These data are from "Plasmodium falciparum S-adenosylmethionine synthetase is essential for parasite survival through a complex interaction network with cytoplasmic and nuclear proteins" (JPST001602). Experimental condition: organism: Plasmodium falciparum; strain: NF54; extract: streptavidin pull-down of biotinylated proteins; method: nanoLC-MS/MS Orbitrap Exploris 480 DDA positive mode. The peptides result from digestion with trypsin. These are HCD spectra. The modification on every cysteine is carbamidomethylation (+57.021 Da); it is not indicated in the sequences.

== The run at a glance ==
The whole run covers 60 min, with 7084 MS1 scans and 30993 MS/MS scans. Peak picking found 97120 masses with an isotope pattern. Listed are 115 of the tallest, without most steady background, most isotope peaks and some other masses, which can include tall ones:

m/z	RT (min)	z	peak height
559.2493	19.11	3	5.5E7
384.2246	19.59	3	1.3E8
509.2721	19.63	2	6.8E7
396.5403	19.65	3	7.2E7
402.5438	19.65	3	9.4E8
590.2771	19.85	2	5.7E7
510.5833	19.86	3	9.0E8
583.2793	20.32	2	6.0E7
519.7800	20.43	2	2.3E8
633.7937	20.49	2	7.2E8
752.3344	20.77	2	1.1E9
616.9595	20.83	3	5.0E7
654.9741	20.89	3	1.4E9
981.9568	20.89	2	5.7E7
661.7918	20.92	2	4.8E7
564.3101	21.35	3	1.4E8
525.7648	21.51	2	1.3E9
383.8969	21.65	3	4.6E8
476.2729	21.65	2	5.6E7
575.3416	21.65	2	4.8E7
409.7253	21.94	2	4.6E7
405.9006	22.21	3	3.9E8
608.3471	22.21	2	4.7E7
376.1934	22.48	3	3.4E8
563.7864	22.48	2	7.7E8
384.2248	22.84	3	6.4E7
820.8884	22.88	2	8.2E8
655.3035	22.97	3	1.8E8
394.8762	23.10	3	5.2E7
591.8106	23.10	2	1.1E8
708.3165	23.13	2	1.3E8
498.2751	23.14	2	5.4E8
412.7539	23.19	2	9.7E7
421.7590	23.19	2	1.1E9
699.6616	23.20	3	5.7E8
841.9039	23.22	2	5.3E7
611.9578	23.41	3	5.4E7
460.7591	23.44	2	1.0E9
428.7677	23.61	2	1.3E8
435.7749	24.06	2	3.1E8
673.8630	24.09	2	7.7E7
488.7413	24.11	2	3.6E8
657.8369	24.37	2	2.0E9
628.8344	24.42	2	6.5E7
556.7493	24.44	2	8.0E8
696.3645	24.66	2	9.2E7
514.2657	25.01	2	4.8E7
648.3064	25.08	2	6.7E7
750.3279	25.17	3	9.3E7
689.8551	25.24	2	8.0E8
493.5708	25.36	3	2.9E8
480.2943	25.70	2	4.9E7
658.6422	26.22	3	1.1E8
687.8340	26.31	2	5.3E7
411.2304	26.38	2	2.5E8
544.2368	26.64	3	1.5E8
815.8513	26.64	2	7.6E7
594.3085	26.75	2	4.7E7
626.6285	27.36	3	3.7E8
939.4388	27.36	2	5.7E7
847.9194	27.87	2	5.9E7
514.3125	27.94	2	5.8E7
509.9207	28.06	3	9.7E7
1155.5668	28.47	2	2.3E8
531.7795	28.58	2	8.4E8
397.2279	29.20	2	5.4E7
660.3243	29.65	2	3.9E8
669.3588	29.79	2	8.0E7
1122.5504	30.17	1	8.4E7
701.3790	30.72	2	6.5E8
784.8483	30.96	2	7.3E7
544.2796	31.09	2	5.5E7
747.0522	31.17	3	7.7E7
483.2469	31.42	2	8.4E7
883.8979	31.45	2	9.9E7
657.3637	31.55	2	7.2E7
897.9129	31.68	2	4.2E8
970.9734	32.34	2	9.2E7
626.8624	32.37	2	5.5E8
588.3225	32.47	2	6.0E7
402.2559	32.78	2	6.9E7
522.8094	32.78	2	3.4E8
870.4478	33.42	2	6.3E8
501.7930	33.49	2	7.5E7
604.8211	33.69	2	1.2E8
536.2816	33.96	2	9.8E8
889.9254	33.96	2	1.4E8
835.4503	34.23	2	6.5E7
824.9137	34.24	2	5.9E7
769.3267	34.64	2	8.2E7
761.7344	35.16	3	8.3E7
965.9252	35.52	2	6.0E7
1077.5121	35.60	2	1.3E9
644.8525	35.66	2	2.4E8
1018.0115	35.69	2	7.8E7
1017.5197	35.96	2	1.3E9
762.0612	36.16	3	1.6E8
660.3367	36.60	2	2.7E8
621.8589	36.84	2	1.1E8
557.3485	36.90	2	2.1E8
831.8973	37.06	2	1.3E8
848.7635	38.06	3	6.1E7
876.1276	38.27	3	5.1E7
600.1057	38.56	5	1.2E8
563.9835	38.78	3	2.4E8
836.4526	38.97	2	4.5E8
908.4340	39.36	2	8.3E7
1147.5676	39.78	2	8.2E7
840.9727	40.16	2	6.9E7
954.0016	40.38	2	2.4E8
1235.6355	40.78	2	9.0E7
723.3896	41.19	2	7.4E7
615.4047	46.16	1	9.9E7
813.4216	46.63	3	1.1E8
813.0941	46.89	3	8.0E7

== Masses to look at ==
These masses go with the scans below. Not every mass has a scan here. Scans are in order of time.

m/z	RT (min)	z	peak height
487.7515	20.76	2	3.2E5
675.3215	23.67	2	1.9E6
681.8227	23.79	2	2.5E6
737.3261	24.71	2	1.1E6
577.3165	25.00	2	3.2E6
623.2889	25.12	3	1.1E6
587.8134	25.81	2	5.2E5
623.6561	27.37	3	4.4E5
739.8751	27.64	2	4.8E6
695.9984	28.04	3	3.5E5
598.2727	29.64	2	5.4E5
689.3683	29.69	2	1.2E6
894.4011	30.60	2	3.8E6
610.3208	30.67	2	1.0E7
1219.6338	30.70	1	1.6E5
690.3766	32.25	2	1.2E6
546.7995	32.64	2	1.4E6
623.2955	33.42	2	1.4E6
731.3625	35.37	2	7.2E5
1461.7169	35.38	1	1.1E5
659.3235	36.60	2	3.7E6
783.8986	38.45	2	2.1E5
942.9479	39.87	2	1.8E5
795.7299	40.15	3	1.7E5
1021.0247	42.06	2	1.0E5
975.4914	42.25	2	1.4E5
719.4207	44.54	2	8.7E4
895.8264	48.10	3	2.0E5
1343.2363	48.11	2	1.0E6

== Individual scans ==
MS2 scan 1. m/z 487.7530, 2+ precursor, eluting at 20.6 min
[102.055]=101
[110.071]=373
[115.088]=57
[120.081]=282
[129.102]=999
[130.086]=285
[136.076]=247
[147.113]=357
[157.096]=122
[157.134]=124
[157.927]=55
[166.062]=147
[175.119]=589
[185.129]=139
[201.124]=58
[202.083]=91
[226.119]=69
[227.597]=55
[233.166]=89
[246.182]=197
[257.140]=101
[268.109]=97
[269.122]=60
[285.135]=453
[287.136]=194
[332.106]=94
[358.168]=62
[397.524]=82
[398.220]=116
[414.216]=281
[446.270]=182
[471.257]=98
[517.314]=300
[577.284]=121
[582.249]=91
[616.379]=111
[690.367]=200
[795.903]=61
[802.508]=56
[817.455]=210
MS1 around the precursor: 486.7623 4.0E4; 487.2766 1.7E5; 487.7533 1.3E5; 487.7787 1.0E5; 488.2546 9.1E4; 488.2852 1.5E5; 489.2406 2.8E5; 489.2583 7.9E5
Peak assignments:
| m/z | ion |
|---|---|
| 147.113 | y1 |
| 246.182 | y2 |
| 577.284 | y5 |
| 690.367 | y6 |
| 414.216 | y7(2+) |
| 285.135 | b2 |
| 398.220 | b3 |
| 129.102 | y1-H2O |
| 130.086 | y1-NH3 |
| 257.140 | a2 |
| 102.055 | imm. E |
| 110.071 | imm. H |
| 120.081 | imm. F |
Candidate: FHISDEVK (0.98)
Probably co-isolated: GVSNVAALSR, 2+, precursor 487.28. Ions: b2 157.096, y1 175.119, y4 446.270, y5 517.314, y6 616.379, y8 817.455

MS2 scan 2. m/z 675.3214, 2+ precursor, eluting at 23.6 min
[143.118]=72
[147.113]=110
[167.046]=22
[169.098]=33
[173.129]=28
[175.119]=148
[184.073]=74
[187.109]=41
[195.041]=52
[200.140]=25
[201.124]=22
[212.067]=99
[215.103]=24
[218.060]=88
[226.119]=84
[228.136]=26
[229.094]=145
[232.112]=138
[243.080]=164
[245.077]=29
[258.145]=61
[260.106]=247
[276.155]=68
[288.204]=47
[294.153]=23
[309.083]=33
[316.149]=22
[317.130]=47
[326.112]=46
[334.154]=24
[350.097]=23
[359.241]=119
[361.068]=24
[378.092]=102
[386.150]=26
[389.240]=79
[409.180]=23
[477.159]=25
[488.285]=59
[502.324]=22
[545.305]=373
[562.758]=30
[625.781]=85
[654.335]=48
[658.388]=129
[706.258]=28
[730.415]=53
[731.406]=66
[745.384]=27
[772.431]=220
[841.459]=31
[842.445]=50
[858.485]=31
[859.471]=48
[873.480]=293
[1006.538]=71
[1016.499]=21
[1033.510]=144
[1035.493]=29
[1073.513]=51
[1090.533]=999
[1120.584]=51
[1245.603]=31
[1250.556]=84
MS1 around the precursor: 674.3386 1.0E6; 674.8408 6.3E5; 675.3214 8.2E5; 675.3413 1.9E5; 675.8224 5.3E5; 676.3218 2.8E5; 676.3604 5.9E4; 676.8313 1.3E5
Peak assignments:
| m/z | ion |
|---|---|
| 175.119 | y1 |
| 288.204 | y2 |
| 359.241 | y3 |
| 488.285 | y4 |
| 545.305 | y5 |
| 658.388 | y6 |
| 772.431 | y7 |
| 873.480 | y8 |
| 1033.510 | y9 |
| 1090.533 | y10 |
| 1250.556 | y11 |
| 625.781 | y11(2+) |
| 260.106 | b2 |
| 317.130 | b3 |
| 477.159 | b4 |
| 1073.513 | y10-NH3 |
| 232.112 | a2 |
| 200.140 | internal NL-CO |
| 218.060 | internal CG |
| 228.136 | internal NL |
| 378.092 | internal CGC |
Candidate: VCGCTNLGEALR (0.99)

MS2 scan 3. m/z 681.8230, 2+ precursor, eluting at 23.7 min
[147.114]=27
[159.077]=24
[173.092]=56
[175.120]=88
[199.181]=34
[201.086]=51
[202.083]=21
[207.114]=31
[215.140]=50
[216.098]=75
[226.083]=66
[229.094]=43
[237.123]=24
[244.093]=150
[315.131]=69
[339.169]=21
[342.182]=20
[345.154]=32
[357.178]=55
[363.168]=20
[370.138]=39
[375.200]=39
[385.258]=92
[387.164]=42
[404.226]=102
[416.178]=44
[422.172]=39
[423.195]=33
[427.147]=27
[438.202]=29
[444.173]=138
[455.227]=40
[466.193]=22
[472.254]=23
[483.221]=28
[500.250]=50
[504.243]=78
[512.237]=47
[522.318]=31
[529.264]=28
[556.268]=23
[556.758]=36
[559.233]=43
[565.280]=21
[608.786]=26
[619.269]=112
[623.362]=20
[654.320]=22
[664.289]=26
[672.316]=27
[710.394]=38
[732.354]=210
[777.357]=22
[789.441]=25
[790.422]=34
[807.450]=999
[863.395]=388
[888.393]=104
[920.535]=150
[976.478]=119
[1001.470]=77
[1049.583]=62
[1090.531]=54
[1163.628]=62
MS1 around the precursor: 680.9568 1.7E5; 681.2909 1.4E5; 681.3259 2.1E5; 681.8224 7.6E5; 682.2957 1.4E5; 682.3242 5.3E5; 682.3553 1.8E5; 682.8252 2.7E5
Peak assignments:
| m/z | ion |
|---|---|
| 175.120 | y1 |
| 375.200 | y3 |
| 504.243 | y4 |
| 619.269 | y5 |
| 732.354 | y6 |
| 863.395 | y7 |
| 976.478 | y8 |
| 1090.531 | y9 |
| 159.077 | b2 |
| 387.164 | b4 |
| 500.250 | b5 |
| 423.195 | y7-H2O(2+) |
| 370.138 | b4-NH3 |
| 483.221 | b5-NH3 |
| 472.254 | a5 |
Candidate: ASNNLMLDEAER (0.99)

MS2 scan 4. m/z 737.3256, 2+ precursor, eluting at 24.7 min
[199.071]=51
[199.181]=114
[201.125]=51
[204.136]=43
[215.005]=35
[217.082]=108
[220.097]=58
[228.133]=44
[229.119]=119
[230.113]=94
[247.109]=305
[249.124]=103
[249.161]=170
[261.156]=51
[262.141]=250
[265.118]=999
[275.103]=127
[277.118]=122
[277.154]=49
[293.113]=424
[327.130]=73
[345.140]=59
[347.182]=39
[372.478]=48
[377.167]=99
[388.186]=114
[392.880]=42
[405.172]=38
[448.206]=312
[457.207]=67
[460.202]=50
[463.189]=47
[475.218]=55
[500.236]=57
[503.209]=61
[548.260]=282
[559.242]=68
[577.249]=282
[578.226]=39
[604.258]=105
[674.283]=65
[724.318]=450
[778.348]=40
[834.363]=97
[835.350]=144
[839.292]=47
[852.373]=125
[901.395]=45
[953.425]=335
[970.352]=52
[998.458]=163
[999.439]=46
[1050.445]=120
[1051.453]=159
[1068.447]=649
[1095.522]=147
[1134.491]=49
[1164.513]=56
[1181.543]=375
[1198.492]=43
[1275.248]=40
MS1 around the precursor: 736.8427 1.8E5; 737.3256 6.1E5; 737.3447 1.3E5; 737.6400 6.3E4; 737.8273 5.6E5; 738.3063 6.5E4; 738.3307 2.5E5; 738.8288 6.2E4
Peak assignments:
| m/z | ion |
|---|---|
| 262.141 | y2 |
| 377.167 | y3 |
| 448.206 | y4 |
| 577.249 | y5 |
| 724.318 | y6 |
| 852.373 | y7 |
| 953.425 | y8 |
| 1068.447 | y9 |
| 1181.543 | y10 |
| 293.113 | b2 |
| 559.242 | y5-H2O |
| 834.363 | y7-H2O |
| 835.350 | y7-NH3 |
| 1050.445 | y9-H2O |
| 1164.513 | y10-NH3 |
| 275.103 | b2-H2O |
| 388.186 | b3-H2O |
| 503.209 | b4-H2O |
| 604.258 | b5-H2O |
| 265.118 | a2 |
| 199.071 | internal DT-H2O |
| 201.125 | internal LD-CO |
| 217.082 | internal DT |
| 229.119 | internal LD |
| 230.113 | internal TQ |
| 249.124 | internal FE-CO |
| 249.161 | internal YL-CO |
| 277.118 | internal FE |
| 277.154 | internal YL |
| 327.130 | internal DTQ-H2O |
| 345.140 | internal DTQ |
Candidate: EYLDTQFEADDK (0.99)

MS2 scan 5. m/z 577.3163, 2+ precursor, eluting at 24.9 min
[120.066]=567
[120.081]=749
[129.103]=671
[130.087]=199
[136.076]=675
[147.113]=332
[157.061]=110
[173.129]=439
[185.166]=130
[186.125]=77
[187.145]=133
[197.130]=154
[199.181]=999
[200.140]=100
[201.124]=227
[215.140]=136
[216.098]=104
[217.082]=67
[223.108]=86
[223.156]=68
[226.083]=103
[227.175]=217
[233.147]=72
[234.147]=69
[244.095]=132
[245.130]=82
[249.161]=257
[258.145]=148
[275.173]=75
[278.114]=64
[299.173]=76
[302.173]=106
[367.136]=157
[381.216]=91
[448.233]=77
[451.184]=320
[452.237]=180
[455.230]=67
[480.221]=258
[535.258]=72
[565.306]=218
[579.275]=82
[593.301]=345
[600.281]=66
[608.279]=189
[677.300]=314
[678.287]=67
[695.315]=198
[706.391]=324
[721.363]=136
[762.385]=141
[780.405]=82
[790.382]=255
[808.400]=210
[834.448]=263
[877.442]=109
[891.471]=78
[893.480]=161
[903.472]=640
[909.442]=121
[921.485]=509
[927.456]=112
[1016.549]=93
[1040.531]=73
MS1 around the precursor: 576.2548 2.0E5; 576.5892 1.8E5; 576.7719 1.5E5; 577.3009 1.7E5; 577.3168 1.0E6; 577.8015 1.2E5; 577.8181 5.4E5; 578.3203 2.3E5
Peak assignments:
| m/z | ion |
|---|---|
| 120.066 | y1 |
| 233.147 | y2 |
| 448.233 | y4 |
| 927.456 | y8 |
| 1040.531 | y9 |
| 227.175 | b2 |
| 593.301 | b5 |
| 706.391 | b6 |
| 834.448 | b7 |
| 921.485 | b8 |
| 215.140 | y2-H2O |
| 302.173 | y3-H2O |
| 909.442 | y8-H2O |
| 455.230 | y8-H2O(2+) |
| 903.472 | b8-H2O |
| 452.237 | b8-H2O(2+) |
| 1016.549 | b9-H2O |
| 199.181 | a2 |
| 565.306 | a5 |
| 893.480 | a8 |
| 367.136 | internal NDH |
| 480.221 | internal INDH |
Candidate: IINDHIQSLT (0.99)

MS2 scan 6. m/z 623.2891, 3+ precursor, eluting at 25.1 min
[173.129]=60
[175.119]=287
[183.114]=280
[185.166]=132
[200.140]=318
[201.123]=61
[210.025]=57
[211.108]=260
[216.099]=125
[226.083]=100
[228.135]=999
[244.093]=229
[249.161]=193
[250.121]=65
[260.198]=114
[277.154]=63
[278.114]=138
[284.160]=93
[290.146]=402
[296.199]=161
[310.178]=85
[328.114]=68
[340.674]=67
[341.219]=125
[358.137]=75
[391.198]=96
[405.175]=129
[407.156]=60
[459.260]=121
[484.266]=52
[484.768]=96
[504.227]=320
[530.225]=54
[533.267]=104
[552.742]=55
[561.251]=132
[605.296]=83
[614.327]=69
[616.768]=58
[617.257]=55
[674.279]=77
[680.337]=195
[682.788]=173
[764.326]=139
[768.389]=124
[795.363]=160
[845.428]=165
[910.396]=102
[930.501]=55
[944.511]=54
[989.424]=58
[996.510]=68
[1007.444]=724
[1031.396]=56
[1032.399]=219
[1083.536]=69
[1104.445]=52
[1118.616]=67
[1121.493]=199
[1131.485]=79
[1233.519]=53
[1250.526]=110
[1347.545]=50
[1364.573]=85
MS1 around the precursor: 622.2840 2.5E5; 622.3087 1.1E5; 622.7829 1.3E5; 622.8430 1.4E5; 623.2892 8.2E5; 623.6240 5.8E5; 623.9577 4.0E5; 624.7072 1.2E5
Peak assignments:
| m/z | ion |
|---|---|
| 175.119 | y1 |
| 290.146 | y2 |
| 405.175 | y3 |
| 533.267 | y4 |
| 680.337 | y5 |
| 340.674 | y5(2+) |
| 795.363 | y6 |
| 910.396 | y7 |
| 1007.444 | y8 |
| 504.227 | y8(2+) |
| 1121.493 | y9 |
| 561.251 | y9(2+) |
| 1250.526 | y10 |
| 1364.573 | y11 |
| 682.788 | y11(2+) |
| 764.326 | y12(2+) |
| 228.135 | b2 |
| 341.219 | b3 |
| 989.424 | y8-H2O |
| 1104.445 | y9-NH3 |
| 552.742 | y9-NH3(2+) |
| 1233.519 | y10-NH3 |
| 616.768 | y10-H2O(2+) |
| 617.257 | y10-NH3(2+) |
| 1347.545 | y11-NH3 |
| 674.279 | y11-NH3(2+) |
| 211.108 | b2-NH3 |
| 200.140 | a2 |
| 216.099 | internal NE-CO |
| 226.083 | internal NE-H2O |
| 244.093 | internal NE |
| 249.161 | internal LY-CO |
| 250.121 | internal YN-CO |
| 277.154 | internal LY |
| 278.114 | internal YN |
| 328.114 | internal PDD |
| 358.137 | internal NEN |
| 391.198 | internal NLY |
| 407.156 | internal YNE |
Candidate: LNLYNENPDDFKDDR (0.99)

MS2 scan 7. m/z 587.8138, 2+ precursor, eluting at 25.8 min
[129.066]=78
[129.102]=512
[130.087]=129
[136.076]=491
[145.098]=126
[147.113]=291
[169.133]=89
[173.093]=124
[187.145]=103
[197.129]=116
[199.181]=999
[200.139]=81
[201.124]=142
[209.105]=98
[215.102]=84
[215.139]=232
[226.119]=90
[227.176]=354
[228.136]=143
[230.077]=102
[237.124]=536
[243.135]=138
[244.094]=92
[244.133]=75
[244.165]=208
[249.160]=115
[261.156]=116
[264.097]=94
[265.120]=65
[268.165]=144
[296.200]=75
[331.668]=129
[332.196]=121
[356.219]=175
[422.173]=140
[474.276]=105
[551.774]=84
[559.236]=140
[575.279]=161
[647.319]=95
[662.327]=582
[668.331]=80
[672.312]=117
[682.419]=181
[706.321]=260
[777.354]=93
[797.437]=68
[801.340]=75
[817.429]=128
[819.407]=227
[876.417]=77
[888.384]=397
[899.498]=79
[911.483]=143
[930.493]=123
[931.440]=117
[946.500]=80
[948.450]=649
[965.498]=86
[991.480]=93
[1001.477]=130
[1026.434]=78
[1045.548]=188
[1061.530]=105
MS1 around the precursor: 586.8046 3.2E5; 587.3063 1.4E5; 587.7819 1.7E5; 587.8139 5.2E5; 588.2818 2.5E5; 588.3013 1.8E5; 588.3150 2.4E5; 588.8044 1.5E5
Peak assignments:
| m/z | ion |
|---|---|
| 147.113 | y1 |
| 261.156 | y2 |
| 332.196 | y3 |
| 575.279 | y5 |
| 706.321 | y6 |
| 819.407 | y7 |
| 948.450 | y8 |
| 1061.530 | y9 |
| 227.176 | b2 |
| 356.219 | b3 |
| 129.102 | y1-H2O |
| 130.087 | y1-NH3 |
| 244.133 | y2-NH3 |
| 199.181 | a2 |
Candidate: IIEIMNEANK (0.99)

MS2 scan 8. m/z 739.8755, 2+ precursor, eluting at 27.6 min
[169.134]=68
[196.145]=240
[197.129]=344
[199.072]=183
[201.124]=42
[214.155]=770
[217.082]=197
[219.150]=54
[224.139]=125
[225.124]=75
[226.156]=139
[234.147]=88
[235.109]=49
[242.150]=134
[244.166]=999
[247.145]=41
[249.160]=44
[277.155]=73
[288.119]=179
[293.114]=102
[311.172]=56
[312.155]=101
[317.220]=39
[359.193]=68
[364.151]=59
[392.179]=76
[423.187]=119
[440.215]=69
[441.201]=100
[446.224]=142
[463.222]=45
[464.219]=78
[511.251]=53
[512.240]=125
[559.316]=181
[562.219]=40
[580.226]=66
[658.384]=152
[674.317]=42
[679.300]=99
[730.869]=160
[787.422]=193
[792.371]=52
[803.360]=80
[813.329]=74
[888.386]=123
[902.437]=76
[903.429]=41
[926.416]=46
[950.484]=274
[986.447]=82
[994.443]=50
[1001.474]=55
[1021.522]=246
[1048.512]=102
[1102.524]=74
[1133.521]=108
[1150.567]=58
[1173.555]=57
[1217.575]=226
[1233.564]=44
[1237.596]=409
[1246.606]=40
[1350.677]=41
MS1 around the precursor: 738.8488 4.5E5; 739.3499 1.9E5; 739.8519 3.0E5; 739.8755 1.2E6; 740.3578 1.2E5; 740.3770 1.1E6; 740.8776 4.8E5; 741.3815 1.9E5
Peak assignments:
| m/z | ion |
|---|---|
| 244.166 | y2 |
| 359.193 | y3 |
| 446.224 | y4 |
| 559.316 | y5 |
| 658.384 | y6 |
| 787.422 | y7 |
| 950.484 | y8 |
| 1021.522 | y9 |
| 1150.567 | y10 |
| 1237.596 | y11 |
| 1350.677 | y12 |
| 242.150 | b2 |
| 226.156 | y2-H2O |
| 224.139 | b2-H2O |
| 225.124 | b2-NH3 |
| 311.172 | b3-H2O |
| 312.155 | b3-NH3 |
| 440.215 | b4-H2O |
| 441.201 | b4-NH3 |
| 511.251 | b5-H2O |
| 512.240 | b5-NH3 |
| 674.317 | b6-H2O |
| 803.360 | b7-H2O |
| 1217.575 | b11-H2O |
| 214.155 | a2 |
| 730.869 | p-H2O(2+) |
| 199.072 | internal SE-H2O |
| 201.124 | internal IS |
| 217.082 | internal SE |
| 235.109 | internal AY |
| 288.119 | internal SEA |
| 293.114 | internal YE |
| 364.151 | internal EAY |
| 463.222 | internal AYEV |
Candidate: QISEAYEVLSDPK (0.99)

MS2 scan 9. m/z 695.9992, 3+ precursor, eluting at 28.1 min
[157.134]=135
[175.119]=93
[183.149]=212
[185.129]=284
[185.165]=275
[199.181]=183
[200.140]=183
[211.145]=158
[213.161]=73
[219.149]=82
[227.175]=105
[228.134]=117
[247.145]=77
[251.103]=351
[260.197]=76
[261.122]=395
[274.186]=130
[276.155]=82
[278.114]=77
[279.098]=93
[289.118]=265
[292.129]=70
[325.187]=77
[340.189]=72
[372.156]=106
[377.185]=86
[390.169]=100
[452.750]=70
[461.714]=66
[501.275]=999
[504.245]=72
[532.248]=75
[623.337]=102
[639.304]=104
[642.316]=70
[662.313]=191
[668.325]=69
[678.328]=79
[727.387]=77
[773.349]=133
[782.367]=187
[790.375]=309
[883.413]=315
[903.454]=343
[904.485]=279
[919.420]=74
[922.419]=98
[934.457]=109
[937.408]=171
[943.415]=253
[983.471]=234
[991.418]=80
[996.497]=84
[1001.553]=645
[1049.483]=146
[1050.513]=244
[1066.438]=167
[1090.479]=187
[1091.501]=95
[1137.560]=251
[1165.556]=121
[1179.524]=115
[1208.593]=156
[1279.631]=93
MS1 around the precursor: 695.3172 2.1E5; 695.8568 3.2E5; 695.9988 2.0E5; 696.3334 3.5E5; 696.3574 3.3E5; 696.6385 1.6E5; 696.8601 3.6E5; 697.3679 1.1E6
Peak assignments:
| m/z | ion |
|---|---|
| 668.325 | y5 |
| 782.367 | y6 |
| 883.413 | y7 |
| 996.497 | y8 |
| 937.408 | y15(2+) |
| 213.161 | b2 |
| 642.316 | b5 |
| 943.415 | b8 |
| 1090.479 | b9 |
| 185.165 | a2 |
Candidate: VIEYHADDFLTNEQTYK (0.90)

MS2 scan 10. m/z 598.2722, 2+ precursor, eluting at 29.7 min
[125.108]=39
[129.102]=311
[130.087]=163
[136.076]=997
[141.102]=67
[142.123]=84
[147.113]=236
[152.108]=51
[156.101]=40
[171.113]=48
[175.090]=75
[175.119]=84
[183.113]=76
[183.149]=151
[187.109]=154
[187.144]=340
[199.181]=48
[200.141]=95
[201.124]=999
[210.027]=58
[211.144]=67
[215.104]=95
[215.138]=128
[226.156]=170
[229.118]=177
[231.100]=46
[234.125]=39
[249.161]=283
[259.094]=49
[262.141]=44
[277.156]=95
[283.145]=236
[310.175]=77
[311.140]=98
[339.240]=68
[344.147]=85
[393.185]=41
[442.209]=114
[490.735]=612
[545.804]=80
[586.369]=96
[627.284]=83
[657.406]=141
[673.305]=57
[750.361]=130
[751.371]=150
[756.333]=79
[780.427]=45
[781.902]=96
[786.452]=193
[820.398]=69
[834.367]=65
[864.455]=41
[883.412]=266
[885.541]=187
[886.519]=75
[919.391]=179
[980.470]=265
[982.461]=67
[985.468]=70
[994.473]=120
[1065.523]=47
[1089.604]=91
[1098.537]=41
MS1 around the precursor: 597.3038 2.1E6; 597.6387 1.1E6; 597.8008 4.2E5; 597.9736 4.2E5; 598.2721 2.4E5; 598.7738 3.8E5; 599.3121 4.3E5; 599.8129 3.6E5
Peak assignments:
| m/z | ion |
|---|---|
| 147.113 | y1 |
| 262.141 | y2 |
| 393.185 | y3 |
| 627.284 | y5 |
| 756.333 | y6 |
| 919.391 | y7 |
| 277.156 | b2 |
| 129.102 | y1-H2O |
| 130.087 | y1-NH3 |
| 249.161 | a2 |
| 136.076 | imm. Y |
Candidate: YLYESFMDK (0.90)

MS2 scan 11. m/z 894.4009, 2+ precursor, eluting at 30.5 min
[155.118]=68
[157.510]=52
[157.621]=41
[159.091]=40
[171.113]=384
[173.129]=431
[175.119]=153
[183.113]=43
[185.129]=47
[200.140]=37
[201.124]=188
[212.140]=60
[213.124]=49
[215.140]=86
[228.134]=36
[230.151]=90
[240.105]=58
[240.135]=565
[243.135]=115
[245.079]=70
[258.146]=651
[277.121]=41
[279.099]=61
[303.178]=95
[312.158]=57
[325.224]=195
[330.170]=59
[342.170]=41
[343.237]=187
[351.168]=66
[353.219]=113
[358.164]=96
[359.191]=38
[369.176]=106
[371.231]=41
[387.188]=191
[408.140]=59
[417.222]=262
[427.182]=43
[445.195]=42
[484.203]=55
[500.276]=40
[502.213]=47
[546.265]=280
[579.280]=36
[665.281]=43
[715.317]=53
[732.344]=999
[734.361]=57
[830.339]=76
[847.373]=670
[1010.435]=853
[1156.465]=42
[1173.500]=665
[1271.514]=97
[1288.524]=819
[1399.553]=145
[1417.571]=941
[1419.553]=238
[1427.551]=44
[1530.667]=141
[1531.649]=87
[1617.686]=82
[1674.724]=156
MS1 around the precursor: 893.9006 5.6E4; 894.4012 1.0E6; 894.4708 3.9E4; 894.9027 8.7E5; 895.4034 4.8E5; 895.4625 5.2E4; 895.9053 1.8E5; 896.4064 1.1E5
Peak assignments:
| m/z | ion |
|---|---|
| 175.119 | y1 |
| 303.178 | y2 |
| 417.222 | y3 |
| 546.265 | y4 |
| 732.344 | y5 |
| 847.373 | y6 |
| 1010.435 | y7 |
| 1173.500 | y8 |
| 1288.524 | y9 |
| 1417.571 | y10 |
| 1530.667 | y11 |
| 1617.686 | y12 |
| 1674.724 | y13 |
| 171.113 | b2 |
| 258.146 | b3 |
| 371.231 | b4 |
| 500.276 | b5 |
| 715.317 | y5-NH3 |
| 830.339 | y6-NH3 |
| 1156.465 | y8-NH3 |
| 1399.553 | y10-H2O |
| 240.135 | b3-H2O |
| 353.219 | b4-H2O |
| 230.151 | a3 |
| 343.237 | a4 |
| 173.129 | internal SI-CO |
| 183.113 | internal SI-H2O |
| 201.124 | internal SI |
| 215.140 | internal IE-CO |
| 243.135 | internal IE |
| 245.079 | internal ED |
| 279.099 | internal DY |
| 312.158 | internal SIE-H2O |
| 330.170 | internal SIE |
| 358.164 | internal IED |
| 387.188 | internal GSIE |
| 408.140 | internal EDY |
| 445.195 | internal SIED |
| 159.091 | imm. W |
Candidate: IGSIEDYYDWENQR (0.99)

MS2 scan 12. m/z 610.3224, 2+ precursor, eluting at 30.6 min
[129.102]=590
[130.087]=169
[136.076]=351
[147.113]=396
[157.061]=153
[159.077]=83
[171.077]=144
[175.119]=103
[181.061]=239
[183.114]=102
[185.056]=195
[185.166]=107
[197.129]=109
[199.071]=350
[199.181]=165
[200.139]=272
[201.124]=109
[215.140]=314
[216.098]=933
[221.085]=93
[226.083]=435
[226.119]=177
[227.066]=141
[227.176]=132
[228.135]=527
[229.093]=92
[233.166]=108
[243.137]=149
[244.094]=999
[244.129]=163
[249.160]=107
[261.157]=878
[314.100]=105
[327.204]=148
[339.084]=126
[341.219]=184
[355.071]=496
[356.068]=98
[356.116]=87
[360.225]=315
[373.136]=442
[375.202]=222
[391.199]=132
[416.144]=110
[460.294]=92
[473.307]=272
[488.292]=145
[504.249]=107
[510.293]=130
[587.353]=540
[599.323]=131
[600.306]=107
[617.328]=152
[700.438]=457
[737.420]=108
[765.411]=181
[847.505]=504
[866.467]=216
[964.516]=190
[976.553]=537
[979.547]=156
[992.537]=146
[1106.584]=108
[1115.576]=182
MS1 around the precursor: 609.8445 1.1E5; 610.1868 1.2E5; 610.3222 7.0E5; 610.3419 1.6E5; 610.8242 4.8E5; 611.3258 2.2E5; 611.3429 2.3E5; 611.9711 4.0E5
Peak assignments:
| m/z | ion |
|---|---|
| 147.113 | y1 |
| 261.157 | y2 |
| 360.225 | y3 |
| 473.307 | y4 |
| 587.353 | y5 |
| 700.438 | y6 |
| 847.505 | y7 |
| 976.553 | y8 |
| 244.094 | b2 |
| 373.136 | b3 |
| 129.102 | y1-H2O |
| 130.087 | y1-NH3 |
| 244.129 | y2-NH3 |
| 226.083 | b2-H2O |
| 227.066 | b2-NH3 |
| 216.098 | a2 |
| 200.139 | internal LN-CO |
| 228.135 | internal LN |
| 327.204 | internal NLV |
| 341.219 | internal LNL |
| 375.202 | internal FLN |
| 488.292 | internal FLNL |
| 504.249 | internal EFLN |
Candidate: NEEFLNLVNK (0.99)

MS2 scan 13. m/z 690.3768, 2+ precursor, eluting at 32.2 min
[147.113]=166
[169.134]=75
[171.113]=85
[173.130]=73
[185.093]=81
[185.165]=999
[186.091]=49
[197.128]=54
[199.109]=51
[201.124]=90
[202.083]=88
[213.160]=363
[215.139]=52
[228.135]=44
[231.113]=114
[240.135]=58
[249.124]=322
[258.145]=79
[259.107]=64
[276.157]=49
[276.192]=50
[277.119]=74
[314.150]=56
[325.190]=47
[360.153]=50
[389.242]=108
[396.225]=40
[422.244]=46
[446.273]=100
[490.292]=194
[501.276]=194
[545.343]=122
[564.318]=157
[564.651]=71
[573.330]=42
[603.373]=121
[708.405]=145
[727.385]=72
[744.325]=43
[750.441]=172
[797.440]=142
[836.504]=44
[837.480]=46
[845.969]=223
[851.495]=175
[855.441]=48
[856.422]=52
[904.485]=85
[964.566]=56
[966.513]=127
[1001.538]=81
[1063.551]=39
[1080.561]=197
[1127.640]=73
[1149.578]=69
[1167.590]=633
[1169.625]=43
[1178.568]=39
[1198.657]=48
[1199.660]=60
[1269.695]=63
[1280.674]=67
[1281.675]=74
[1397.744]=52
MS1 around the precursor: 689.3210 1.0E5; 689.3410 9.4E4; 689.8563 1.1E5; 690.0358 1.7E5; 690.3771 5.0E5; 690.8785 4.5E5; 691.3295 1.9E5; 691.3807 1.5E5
Peak assignments:
| m/z | ion |
|---|---|
| 147.113 | y1 |
| 276.157 | y2 |
| 389.242 | y3 |
| 490.292 | y4 |
| 603.373 | y5 |
| 750.441 | y6 |
| 851.495 | y7 |
| 966.513 | y8 |
| 1080.561 | y9 |
| 1167.590 | y10 |
| 1280.674 | y11 |
| 213.160 | b2 |
| 258.145 | y2-H2O |
| 1063.551 | y9-NH3 |
| 1149.578 | y10-H2O |
| 396.225 | b4-H2O |
| 185.165 | a2 |
| 173.130 | internal LS-CO |
| 197.128 | internal LT-H2O |
| 201.124 | internal LS |
| 202.083 | internal SN |
| 215.139 | internal LT |
| 231.113 | internal TF-H2O |
| 249.124 | internal TF |
| 1281.675 | y11 iso1 |
Candidate: VLSNDTFLTLEK (0.99)

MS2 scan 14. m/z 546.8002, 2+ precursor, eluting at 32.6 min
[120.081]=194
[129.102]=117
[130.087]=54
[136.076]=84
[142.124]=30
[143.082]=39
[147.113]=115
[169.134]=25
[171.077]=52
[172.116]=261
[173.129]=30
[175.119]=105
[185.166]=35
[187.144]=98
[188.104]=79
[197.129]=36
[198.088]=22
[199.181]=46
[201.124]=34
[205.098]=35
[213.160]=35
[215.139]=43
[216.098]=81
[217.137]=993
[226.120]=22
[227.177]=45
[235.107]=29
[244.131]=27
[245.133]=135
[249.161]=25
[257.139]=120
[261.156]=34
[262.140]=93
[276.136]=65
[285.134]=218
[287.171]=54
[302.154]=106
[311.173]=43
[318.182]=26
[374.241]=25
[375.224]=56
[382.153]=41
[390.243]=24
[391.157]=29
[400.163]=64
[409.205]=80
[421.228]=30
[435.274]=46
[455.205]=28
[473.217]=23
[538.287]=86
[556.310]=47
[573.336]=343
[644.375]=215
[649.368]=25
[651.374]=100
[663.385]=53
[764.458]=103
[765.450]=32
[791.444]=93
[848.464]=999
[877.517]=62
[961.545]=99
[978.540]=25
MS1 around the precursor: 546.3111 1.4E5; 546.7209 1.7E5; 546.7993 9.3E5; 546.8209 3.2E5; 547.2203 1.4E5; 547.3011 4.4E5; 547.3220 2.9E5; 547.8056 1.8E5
Peak assignments:
| m/z | ion |
|---|---|
| 175.119 | y1 |
| 573.336 | y5 |
| 287.171 | y5(2+) |
| 644.375 | y6 |
| 791.444 | y7 |
| 848.464 | y8 |
| 961.545 | y9 |
| 245.133 | b2 |
| 302.154 | b3 |
| 556.310 | y5-NH3 |
| 217.137 | a2 |
| 538.287 | p-NH3(2+) |
| 187.144 | internal LT-CO |
| 197.129 | internal LT-H2O |
| 205.098 | internal GF |
| 215.139 | internal LT |
| 276.136 | internal GFA |
| 318.182 | internal IGF |
| 120.081 | imm. F |
Candidate: MIGFAPLTSR (0.99)

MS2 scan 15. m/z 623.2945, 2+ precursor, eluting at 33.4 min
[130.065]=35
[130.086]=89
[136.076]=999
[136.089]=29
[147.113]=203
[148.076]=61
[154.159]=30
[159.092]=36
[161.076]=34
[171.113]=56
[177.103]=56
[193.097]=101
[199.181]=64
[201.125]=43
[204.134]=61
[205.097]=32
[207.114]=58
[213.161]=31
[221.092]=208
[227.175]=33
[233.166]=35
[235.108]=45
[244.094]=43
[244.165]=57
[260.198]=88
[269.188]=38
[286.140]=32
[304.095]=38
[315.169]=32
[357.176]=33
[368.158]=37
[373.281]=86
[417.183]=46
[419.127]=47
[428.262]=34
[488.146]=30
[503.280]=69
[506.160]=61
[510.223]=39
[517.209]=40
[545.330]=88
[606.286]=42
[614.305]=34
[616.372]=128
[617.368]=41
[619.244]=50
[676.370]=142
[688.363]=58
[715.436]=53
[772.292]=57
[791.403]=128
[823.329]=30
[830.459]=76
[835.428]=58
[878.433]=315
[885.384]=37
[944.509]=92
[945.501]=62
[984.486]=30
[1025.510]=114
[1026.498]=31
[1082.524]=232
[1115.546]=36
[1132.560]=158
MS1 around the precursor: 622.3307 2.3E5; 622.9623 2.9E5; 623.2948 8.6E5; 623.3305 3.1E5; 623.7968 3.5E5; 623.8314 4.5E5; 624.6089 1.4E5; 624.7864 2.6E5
Peak assignments:
| m/z | ion |
|---|---|
| 147.113 | y1 |
| 260.198 | y2 |
| 373.281 | y3 |
| 545.330 | y5 |
| 676.370 | y6 |
| 791.403 | y7 |
| 878.433 | y8 |
| 1025.510 | y9 |
| 1082.524 | y10 |
| 221.092 | b2 |
| 368.158 | b3 |
| 130.086 | y1-NH3 |
| 193.097 | a2 |
| 177.103 | internal GF-CO |
| 199.181 | internal II-CO |
| 205.097 | internal GF |
| 207.114 | internal FS-CO |
| 227.175 | internal II |
| 235.108 | internal FS |
| 286.140 | internal GDI |
| 304.095 | internal DMG |
| 417.183 | internal MGDI |
| 419.127 | internal DMGD |
| 136.076 | imm. Y |
Candidate: YGFSDMGDIIK (0.99)
Probably co-isolated: TEHGSEMLFFGNAIEGK, 3+, precursor 622.96. Ions: y2 204.134, y7 688.363, b7 772.292, y8 835.428, b8 885.384

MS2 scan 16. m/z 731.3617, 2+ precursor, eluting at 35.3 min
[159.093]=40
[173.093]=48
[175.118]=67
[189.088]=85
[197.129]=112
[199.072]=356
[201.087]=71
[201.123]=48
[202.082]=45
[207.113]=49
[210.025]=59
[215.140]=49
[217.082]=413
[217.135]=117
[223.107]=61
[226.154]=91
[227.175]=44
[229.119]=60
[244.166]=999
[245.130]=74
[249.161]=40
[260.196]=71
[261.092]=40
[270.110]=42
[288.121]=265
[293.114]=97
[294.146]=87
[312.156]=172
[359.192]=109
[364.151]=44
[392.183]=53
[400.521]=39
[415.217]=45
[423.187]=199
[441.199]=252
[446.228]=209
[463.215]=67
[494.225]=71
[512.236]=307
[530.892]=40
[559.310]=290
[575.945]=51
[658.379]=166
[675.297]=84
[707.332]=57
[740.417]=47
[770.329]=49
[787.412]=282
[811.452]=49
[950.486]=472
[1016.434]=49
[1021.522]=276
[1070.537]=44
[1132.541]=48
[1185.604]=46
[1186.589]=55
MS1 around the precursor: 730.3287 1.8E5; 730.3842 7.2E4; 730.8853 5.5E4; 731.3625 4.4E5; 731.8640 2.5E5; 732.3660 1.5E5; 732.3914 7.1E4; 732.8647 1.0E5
Compared with scan 8, the neutral mass is about 17.03 Da lighter. The peaks in common include that scan's y2, y3, y4, y5, y6, y8 and y9.
Peak assignments:
| m/z | ion |
|---|---|
| 244.166 | y2 |
| 359.192 | y3 |
| 446.228 | y4 |
| 559.310 | y5 |
| 658.379 | y6 |
| 950.486 | y8 |
| 1021.522 | y9 |
| 312.156 | b3 |
| 441.199 | b4 |
| 512.236 | b5 |
| 675.297 | b6 |
| 226.154 | y2-H2O |
| 207.113 | b2-H2O |
| 294.146 | b3-H2O |
| 423.187 | b4-H2O |
| 494.225 | b5-H2O |
| 197.129 | a2 |
| 173.093 | internal EA-CO |
| 189.088 | internal SE-CO |
| 199.072 | internal SE-H2O |
| 201.087 | internal EA |
| 201.123 | internal IS |
| 217.082 | internal SE |
| 229.119 | internal EV |
| 270.110 | internal SEA-H2O |
| 288.121 | internal SEA |
| 293.114 | internal YE |
| 364.151 | internal EAY |
| 392.183 | internal YEV |
| 415.217 | internal VLSD |
Candidate: (-17.03)-QISEAYEVLSDPK (0.99)

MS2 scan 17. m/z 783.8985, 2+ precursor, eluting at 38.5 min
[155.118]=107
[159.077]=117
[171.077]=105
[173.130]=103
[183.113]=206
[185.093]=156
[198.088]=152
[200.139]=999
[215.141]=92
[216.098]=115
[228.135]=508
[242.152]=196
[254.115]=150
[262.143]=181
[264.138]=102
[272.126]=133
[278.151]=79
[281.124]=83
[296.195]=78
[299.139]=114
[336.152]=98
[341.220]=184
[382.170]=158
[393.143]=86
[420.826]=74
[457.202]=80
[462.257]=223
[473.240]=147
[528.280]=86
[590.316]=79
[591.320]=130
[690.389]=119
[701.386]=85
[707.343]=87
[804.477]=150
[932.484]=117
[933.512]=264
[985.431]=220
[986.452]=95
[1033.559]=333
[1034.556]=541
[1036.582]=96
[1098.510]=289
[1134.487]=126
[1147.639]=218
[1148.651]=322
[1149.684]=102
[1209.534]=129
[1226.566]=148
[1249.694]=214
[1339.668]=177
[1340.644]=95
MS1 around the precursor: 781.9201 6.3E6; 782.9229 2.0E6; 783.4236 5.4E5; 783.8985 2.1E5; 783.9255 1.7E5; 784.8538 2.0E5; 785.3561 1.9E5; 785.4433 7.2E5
Peak assignments:
| m/z | ion |
|---|---|
| 473.240 | y3 |
| 707.343 | y5 |
| 985.431 | y7 |
| 1098.510 | y8 |
| 1226.566 | y9 |
| 1339.668 | y10 |
| 228.135 | b2 |
| 341.220 | b3 |
| 1209.534 | y9-NH3 |
| 200.139 | a2 |
Candidate: NIIQLYDSFYYK (0.99)

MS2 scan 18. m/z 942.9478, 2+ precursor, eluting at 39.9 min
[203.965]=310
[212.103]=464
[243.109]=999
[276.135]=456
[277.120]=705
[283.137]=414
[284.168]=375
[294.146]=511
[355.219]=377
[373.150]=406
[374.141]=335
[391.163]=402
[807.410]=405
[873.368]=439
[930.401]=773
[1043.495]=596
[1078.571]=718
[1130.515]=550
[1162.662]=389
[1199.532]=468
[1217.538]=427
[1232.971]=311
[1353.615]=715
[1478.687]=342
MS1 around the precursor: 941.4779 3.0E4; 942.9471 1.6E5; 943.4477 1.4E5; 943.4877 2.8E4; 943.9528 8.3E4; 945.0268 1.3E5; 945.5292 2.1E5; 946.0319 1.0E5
Peak assignments:
| m/z | ion |
|---|---|
| 294.146 | y2 |
| 873.368 | b8 |
| 930.401 | b9 |
| 1043.495 | b10 |
| 1130.515 | b11 |
| 1217.538 | b12 |
| 276.135 | y2-H2O |
| 277.120 | y2-NH3 |
| 391.163 | y3-NH3 |
| 1199.532 | b12-H2O |
| 243.109 | internal NQ |
Candidate: VSHTSTMEGISSFINQF (0.90)

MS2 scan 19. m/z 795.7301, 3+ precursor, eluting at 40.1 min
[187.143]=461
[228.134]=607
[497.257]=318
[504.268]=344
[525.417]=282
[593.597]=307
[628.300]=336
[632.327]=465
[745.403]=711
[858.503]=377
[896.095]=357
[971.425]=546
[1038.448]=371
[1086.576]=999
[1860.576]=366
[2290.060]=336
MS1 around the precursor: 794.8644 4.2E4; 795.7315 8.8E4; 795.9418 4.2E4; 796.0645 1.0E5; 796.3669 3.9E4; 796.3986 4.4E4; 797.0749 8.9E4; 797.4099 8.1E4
Peak assignments:
| m/z | ion |
|---|---|
| 504.268 | y4 |
| 632.327 | y5 |
| 745.403 | y6 |
| 858.503 | y7 |
| 1086.576 | y9 |
| 971.425 | b8 |
| 228.134 | internal LN |
Candidate: SNENHEFLNTINNLIQEEVK (0.90)

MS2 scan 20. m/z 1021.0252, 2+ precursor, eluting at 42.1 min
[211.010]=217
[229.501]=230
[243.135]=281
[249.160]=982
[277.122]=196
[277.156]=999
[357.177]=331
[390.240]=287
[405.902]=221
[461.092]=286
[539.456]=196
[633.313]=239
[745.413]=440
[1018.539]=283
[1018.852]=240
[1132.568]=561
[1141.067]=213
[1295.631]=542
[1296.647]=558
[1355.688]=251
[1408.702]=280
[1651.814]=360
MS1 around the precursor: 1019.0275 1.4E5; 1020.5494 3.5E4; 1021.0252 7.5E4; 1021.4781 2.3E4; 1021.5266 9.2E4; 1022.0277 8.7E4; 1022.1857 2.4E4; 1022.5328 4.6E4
Peak assignments:
| m/z | ion |
|---|---|
| 745.413 | y6 |
| 1018.539 | y8 |
| 1132.568 | y9 |
| 1295.631 | y10 |
| 1408.702 | y11 |
| 1651.814 | y13 |
| 277.156 | b2 |
| 390.240 | b3 |
| 633.313 | b5 |
| 1296.647 | b10 |
| 249.160 | a2 |
| 243.135 | internal LE |
| 357.177 | internal LEN |
Candidate: IYLENLYNCILNEEIK (0.90)

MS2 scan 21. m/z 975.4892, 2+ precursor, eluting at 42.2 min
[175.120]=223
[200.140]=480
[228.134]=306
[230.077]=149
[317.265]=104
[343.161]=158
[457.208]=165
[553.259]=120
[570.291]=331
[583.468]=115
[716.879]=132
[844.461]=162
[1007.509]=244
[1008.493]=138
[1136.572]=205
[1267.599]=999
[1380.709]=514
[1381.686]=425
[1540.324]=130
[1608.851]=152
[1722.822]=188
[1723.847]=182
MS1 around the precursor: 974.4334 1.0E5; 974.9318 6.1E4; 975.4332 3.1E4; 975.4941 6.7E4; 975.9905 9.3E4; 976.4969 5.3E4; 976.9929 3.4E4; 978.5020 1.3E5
Peak assignments:
| m/z | ion |
|---|---|
| 175.120 | y1 |
| 844.461 | y7 |
| 1007.509 | y8 |
| 1136.572 | y9 |
| 1267.599 | y10 |
| 1380.709 | y11 |
| 1722.822 | y14 |
| 228.134 | b2 |
| 343.161 | b3 |
| 457.208 | b4 |
| 570.291 | b5 |
| 553.259 | b5-NH3 |
| 200.140 | a2 |
| 230.077 | internal DN |
Candidate: NIDNLIMEYNVEDVLR (0.99)

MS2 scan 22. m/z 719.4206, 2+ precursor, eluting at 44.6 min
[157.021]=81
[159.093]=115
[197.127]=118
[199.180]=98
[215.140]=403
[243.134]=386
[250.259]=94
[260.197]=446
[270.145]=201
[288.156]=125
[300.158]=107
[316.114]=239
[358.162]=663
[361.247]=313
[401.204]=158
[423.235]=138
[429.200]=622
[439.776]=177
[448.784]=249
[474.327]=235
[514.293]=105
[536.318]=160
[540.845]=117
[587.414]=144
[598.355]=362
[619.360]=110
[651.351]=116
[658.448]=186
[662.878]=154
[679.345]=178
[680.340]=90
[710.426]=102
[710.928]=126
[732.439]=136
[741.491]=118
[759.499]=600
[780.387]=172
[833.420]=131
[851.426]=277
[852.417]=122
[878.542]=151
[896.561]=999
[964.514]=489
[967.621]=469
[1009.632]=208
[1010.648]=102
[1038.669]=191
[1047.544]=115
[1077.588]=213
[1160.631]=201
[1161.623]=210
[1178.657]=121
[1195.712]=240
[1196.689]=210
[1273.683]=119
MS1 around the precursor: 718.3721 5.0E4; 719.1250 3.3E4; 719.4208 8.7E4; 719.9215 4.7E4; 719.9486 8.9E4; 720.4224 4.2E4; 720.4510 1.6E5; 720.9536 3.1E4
Peak assignments:
| m/z | ion |
|---|---|
| 260.197 | y2 |
| 361.247 | y3 |
| 474.327 | y4 |
| 587.414 | y5 |
| 658.448 | y6 |
| 759.499 | y7 |
| 896.561 | y8 |
| 448.784 | y8(2+) |
| 1009.632 | y9 |
| 540.845 | y10(2+) |
| 1195.712 | y11 |
| 598.355 | y11(2+) |
| 662.878 | y12(2+) |
| 243.134 | b2 |
| 358.162 | b3 |
| 429.200 | b4 |
| 679.345 | b6 |
| 780.387 | b7 |
| 851.426 | b8 |
| 964.514 | b9 |
| 1077.588 | b10 |
| 1178.657 | b11 |
| 741.491 | y7-H2O |
| 878.542 | y8-H2O |
| 439.776 | y8-H2O(2+) |
| 833.420 | b8-H2O |
| 1160.631 | b11-H2O |
| 215.140 | a2 |
| 401.204 | a4 |
| 651.351 | a6 |
| 710.426 | p-H2O(2+) |
| 300.158 | internal DAI |
| 316.114 | internal EDA |
| 423.235 | internal AIHT |
| 710.928 | p-H2O(2+) iso1 |
Candidate: IEDAIHTAILTLK (0.70); alternatively LEDAIHTAILTLK (0.30)

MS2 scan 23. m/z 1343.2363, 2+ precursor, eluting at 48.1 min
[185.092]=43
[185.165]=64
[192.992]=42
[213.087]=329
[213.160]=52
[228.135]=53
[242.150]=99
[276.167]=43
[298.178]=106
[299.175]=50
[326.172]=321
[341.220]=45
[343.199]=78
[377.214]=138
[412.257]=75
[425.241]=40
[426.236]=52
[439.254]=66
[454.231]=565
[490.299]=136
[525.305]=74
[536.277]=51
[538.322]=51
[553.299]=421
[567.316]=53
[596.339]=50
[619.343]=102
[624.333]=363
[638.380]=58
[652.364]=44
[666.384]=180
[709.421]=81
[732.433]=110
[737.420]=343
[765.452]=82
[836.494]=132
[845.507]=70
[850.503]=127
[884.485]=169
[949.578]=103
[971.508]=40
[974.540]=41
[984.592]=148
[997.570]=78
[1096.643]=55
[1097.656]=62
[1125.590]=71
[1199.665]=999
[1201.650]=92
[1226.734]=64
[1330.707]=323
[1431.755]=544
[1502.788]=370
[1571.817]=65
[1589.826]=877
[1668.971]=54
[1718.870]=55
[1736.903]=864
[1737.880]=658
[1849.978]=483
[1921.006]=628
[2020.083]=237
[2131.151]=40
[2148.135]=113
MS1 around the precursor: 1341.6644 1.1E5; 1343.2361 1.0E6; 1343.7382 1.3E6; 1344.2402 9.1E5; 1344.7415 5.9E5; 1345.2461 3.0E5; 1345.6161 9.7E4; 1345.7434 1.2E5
Peak assignments:
| m/z | ion |
|---|---|
| 276.167 | y2 |
| 377.214 | y3 |
| 490.299 | y4 |
| 619.343 | y5 |
| 732.433 | y6 |
| 845.507 | y7 |
| 1199.665 | y10 |
| 1330.707 | y11 |
| 1431.755 | y12 |
| 1502.788 | y13 |
| 1589.826 | y14 |
| 1736.903 | y15 |
| 1849.978 | y16 |
| 1921.006 | y17 |
| 2020.083 | y18 |
| 2148.135 | y19 |
| 213.160 | b2 |
| 425.241 | b4 |
| 538.322 | b5 |
| 666.384 | b6 |
| 765.452 | b7 |
| 836.494 | b8 |
| 949.578 | b9 |
| 1096.643 | b10 |
| 1571.817 | y14-H2O |
| 1718.870 | y15-H2O |
| 185.165 | a2 |
| 185.092 | internal PD-CO |
| 213.087 | internal PD |
| 228.135 | internal QV |
| 242.150 | internal IQ |
| 299.175 | internal QVA |
| 326.172 | internal PDI |
| 341.220 | internal IQV |
| 412.257 | internal IQVA |
| 454.231 | internal PDIQ |
| 553.299 | internal PDIQV |
| 624.333 | internal PDIQVA |
| 1097.656 | b10 iso1 |
Candidate: LVPDIQVALFSATMPQEILELTTR (0.99)

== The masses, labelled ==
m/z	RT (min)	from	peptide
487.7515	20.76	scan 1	FHISDEVK
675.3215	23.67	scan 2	VCGCTNLGEALR
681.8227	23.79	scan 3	ASNNLMLDEAER
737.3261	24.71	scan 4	EYLDTQFEADDK
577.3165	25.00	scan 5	IINDHIQSLT
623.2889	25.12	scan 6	LNLYNENPDDFKDDR
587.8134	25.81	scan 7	IIEIMNEANK
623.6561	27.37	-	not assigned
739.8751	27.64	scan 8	QISEAYEVLSDPK
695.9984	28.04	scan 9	VIEYHADDFLTNEQTYK
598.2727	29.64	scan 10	YLYESFMDK
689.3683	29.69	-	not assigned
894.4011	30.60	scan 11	IGSIEDYYDWENQR
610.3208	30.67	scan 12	NEEFLNLVNK
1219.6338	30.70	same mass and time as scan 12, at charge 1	NEEFLNLVNK
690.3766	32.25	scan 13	VLSNDTFLTLEK
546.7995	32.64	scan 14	MIGFAPLTSR
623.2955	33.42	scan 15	YGFSDMGDIIK
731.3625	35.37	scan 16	(-17.03)-QISEAYEVLSDPK
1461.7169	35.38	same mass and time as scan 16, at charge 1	(-17.03)-QISEAYEVLSDPK
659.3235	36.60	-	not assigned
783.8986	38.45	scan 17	NIIQLYDSFYYK
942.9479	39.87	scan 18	VSHTSTMEGISSFINQF
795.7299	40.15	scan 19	SNENHEFLNTINNLIQEEVK
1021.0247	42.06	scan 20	IYLENLYNCILNEEIK
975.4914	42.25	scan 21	NIDNLIMEYNVEDVLR
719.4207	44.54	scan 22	IEDAIHTAILTLK (I or L uncertain)
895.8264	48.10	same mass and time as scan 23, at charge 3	LVPDIQVALFSATMPQEILELTTR
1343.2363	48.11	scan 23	LVPDIQVALFSATMPQEILELTTR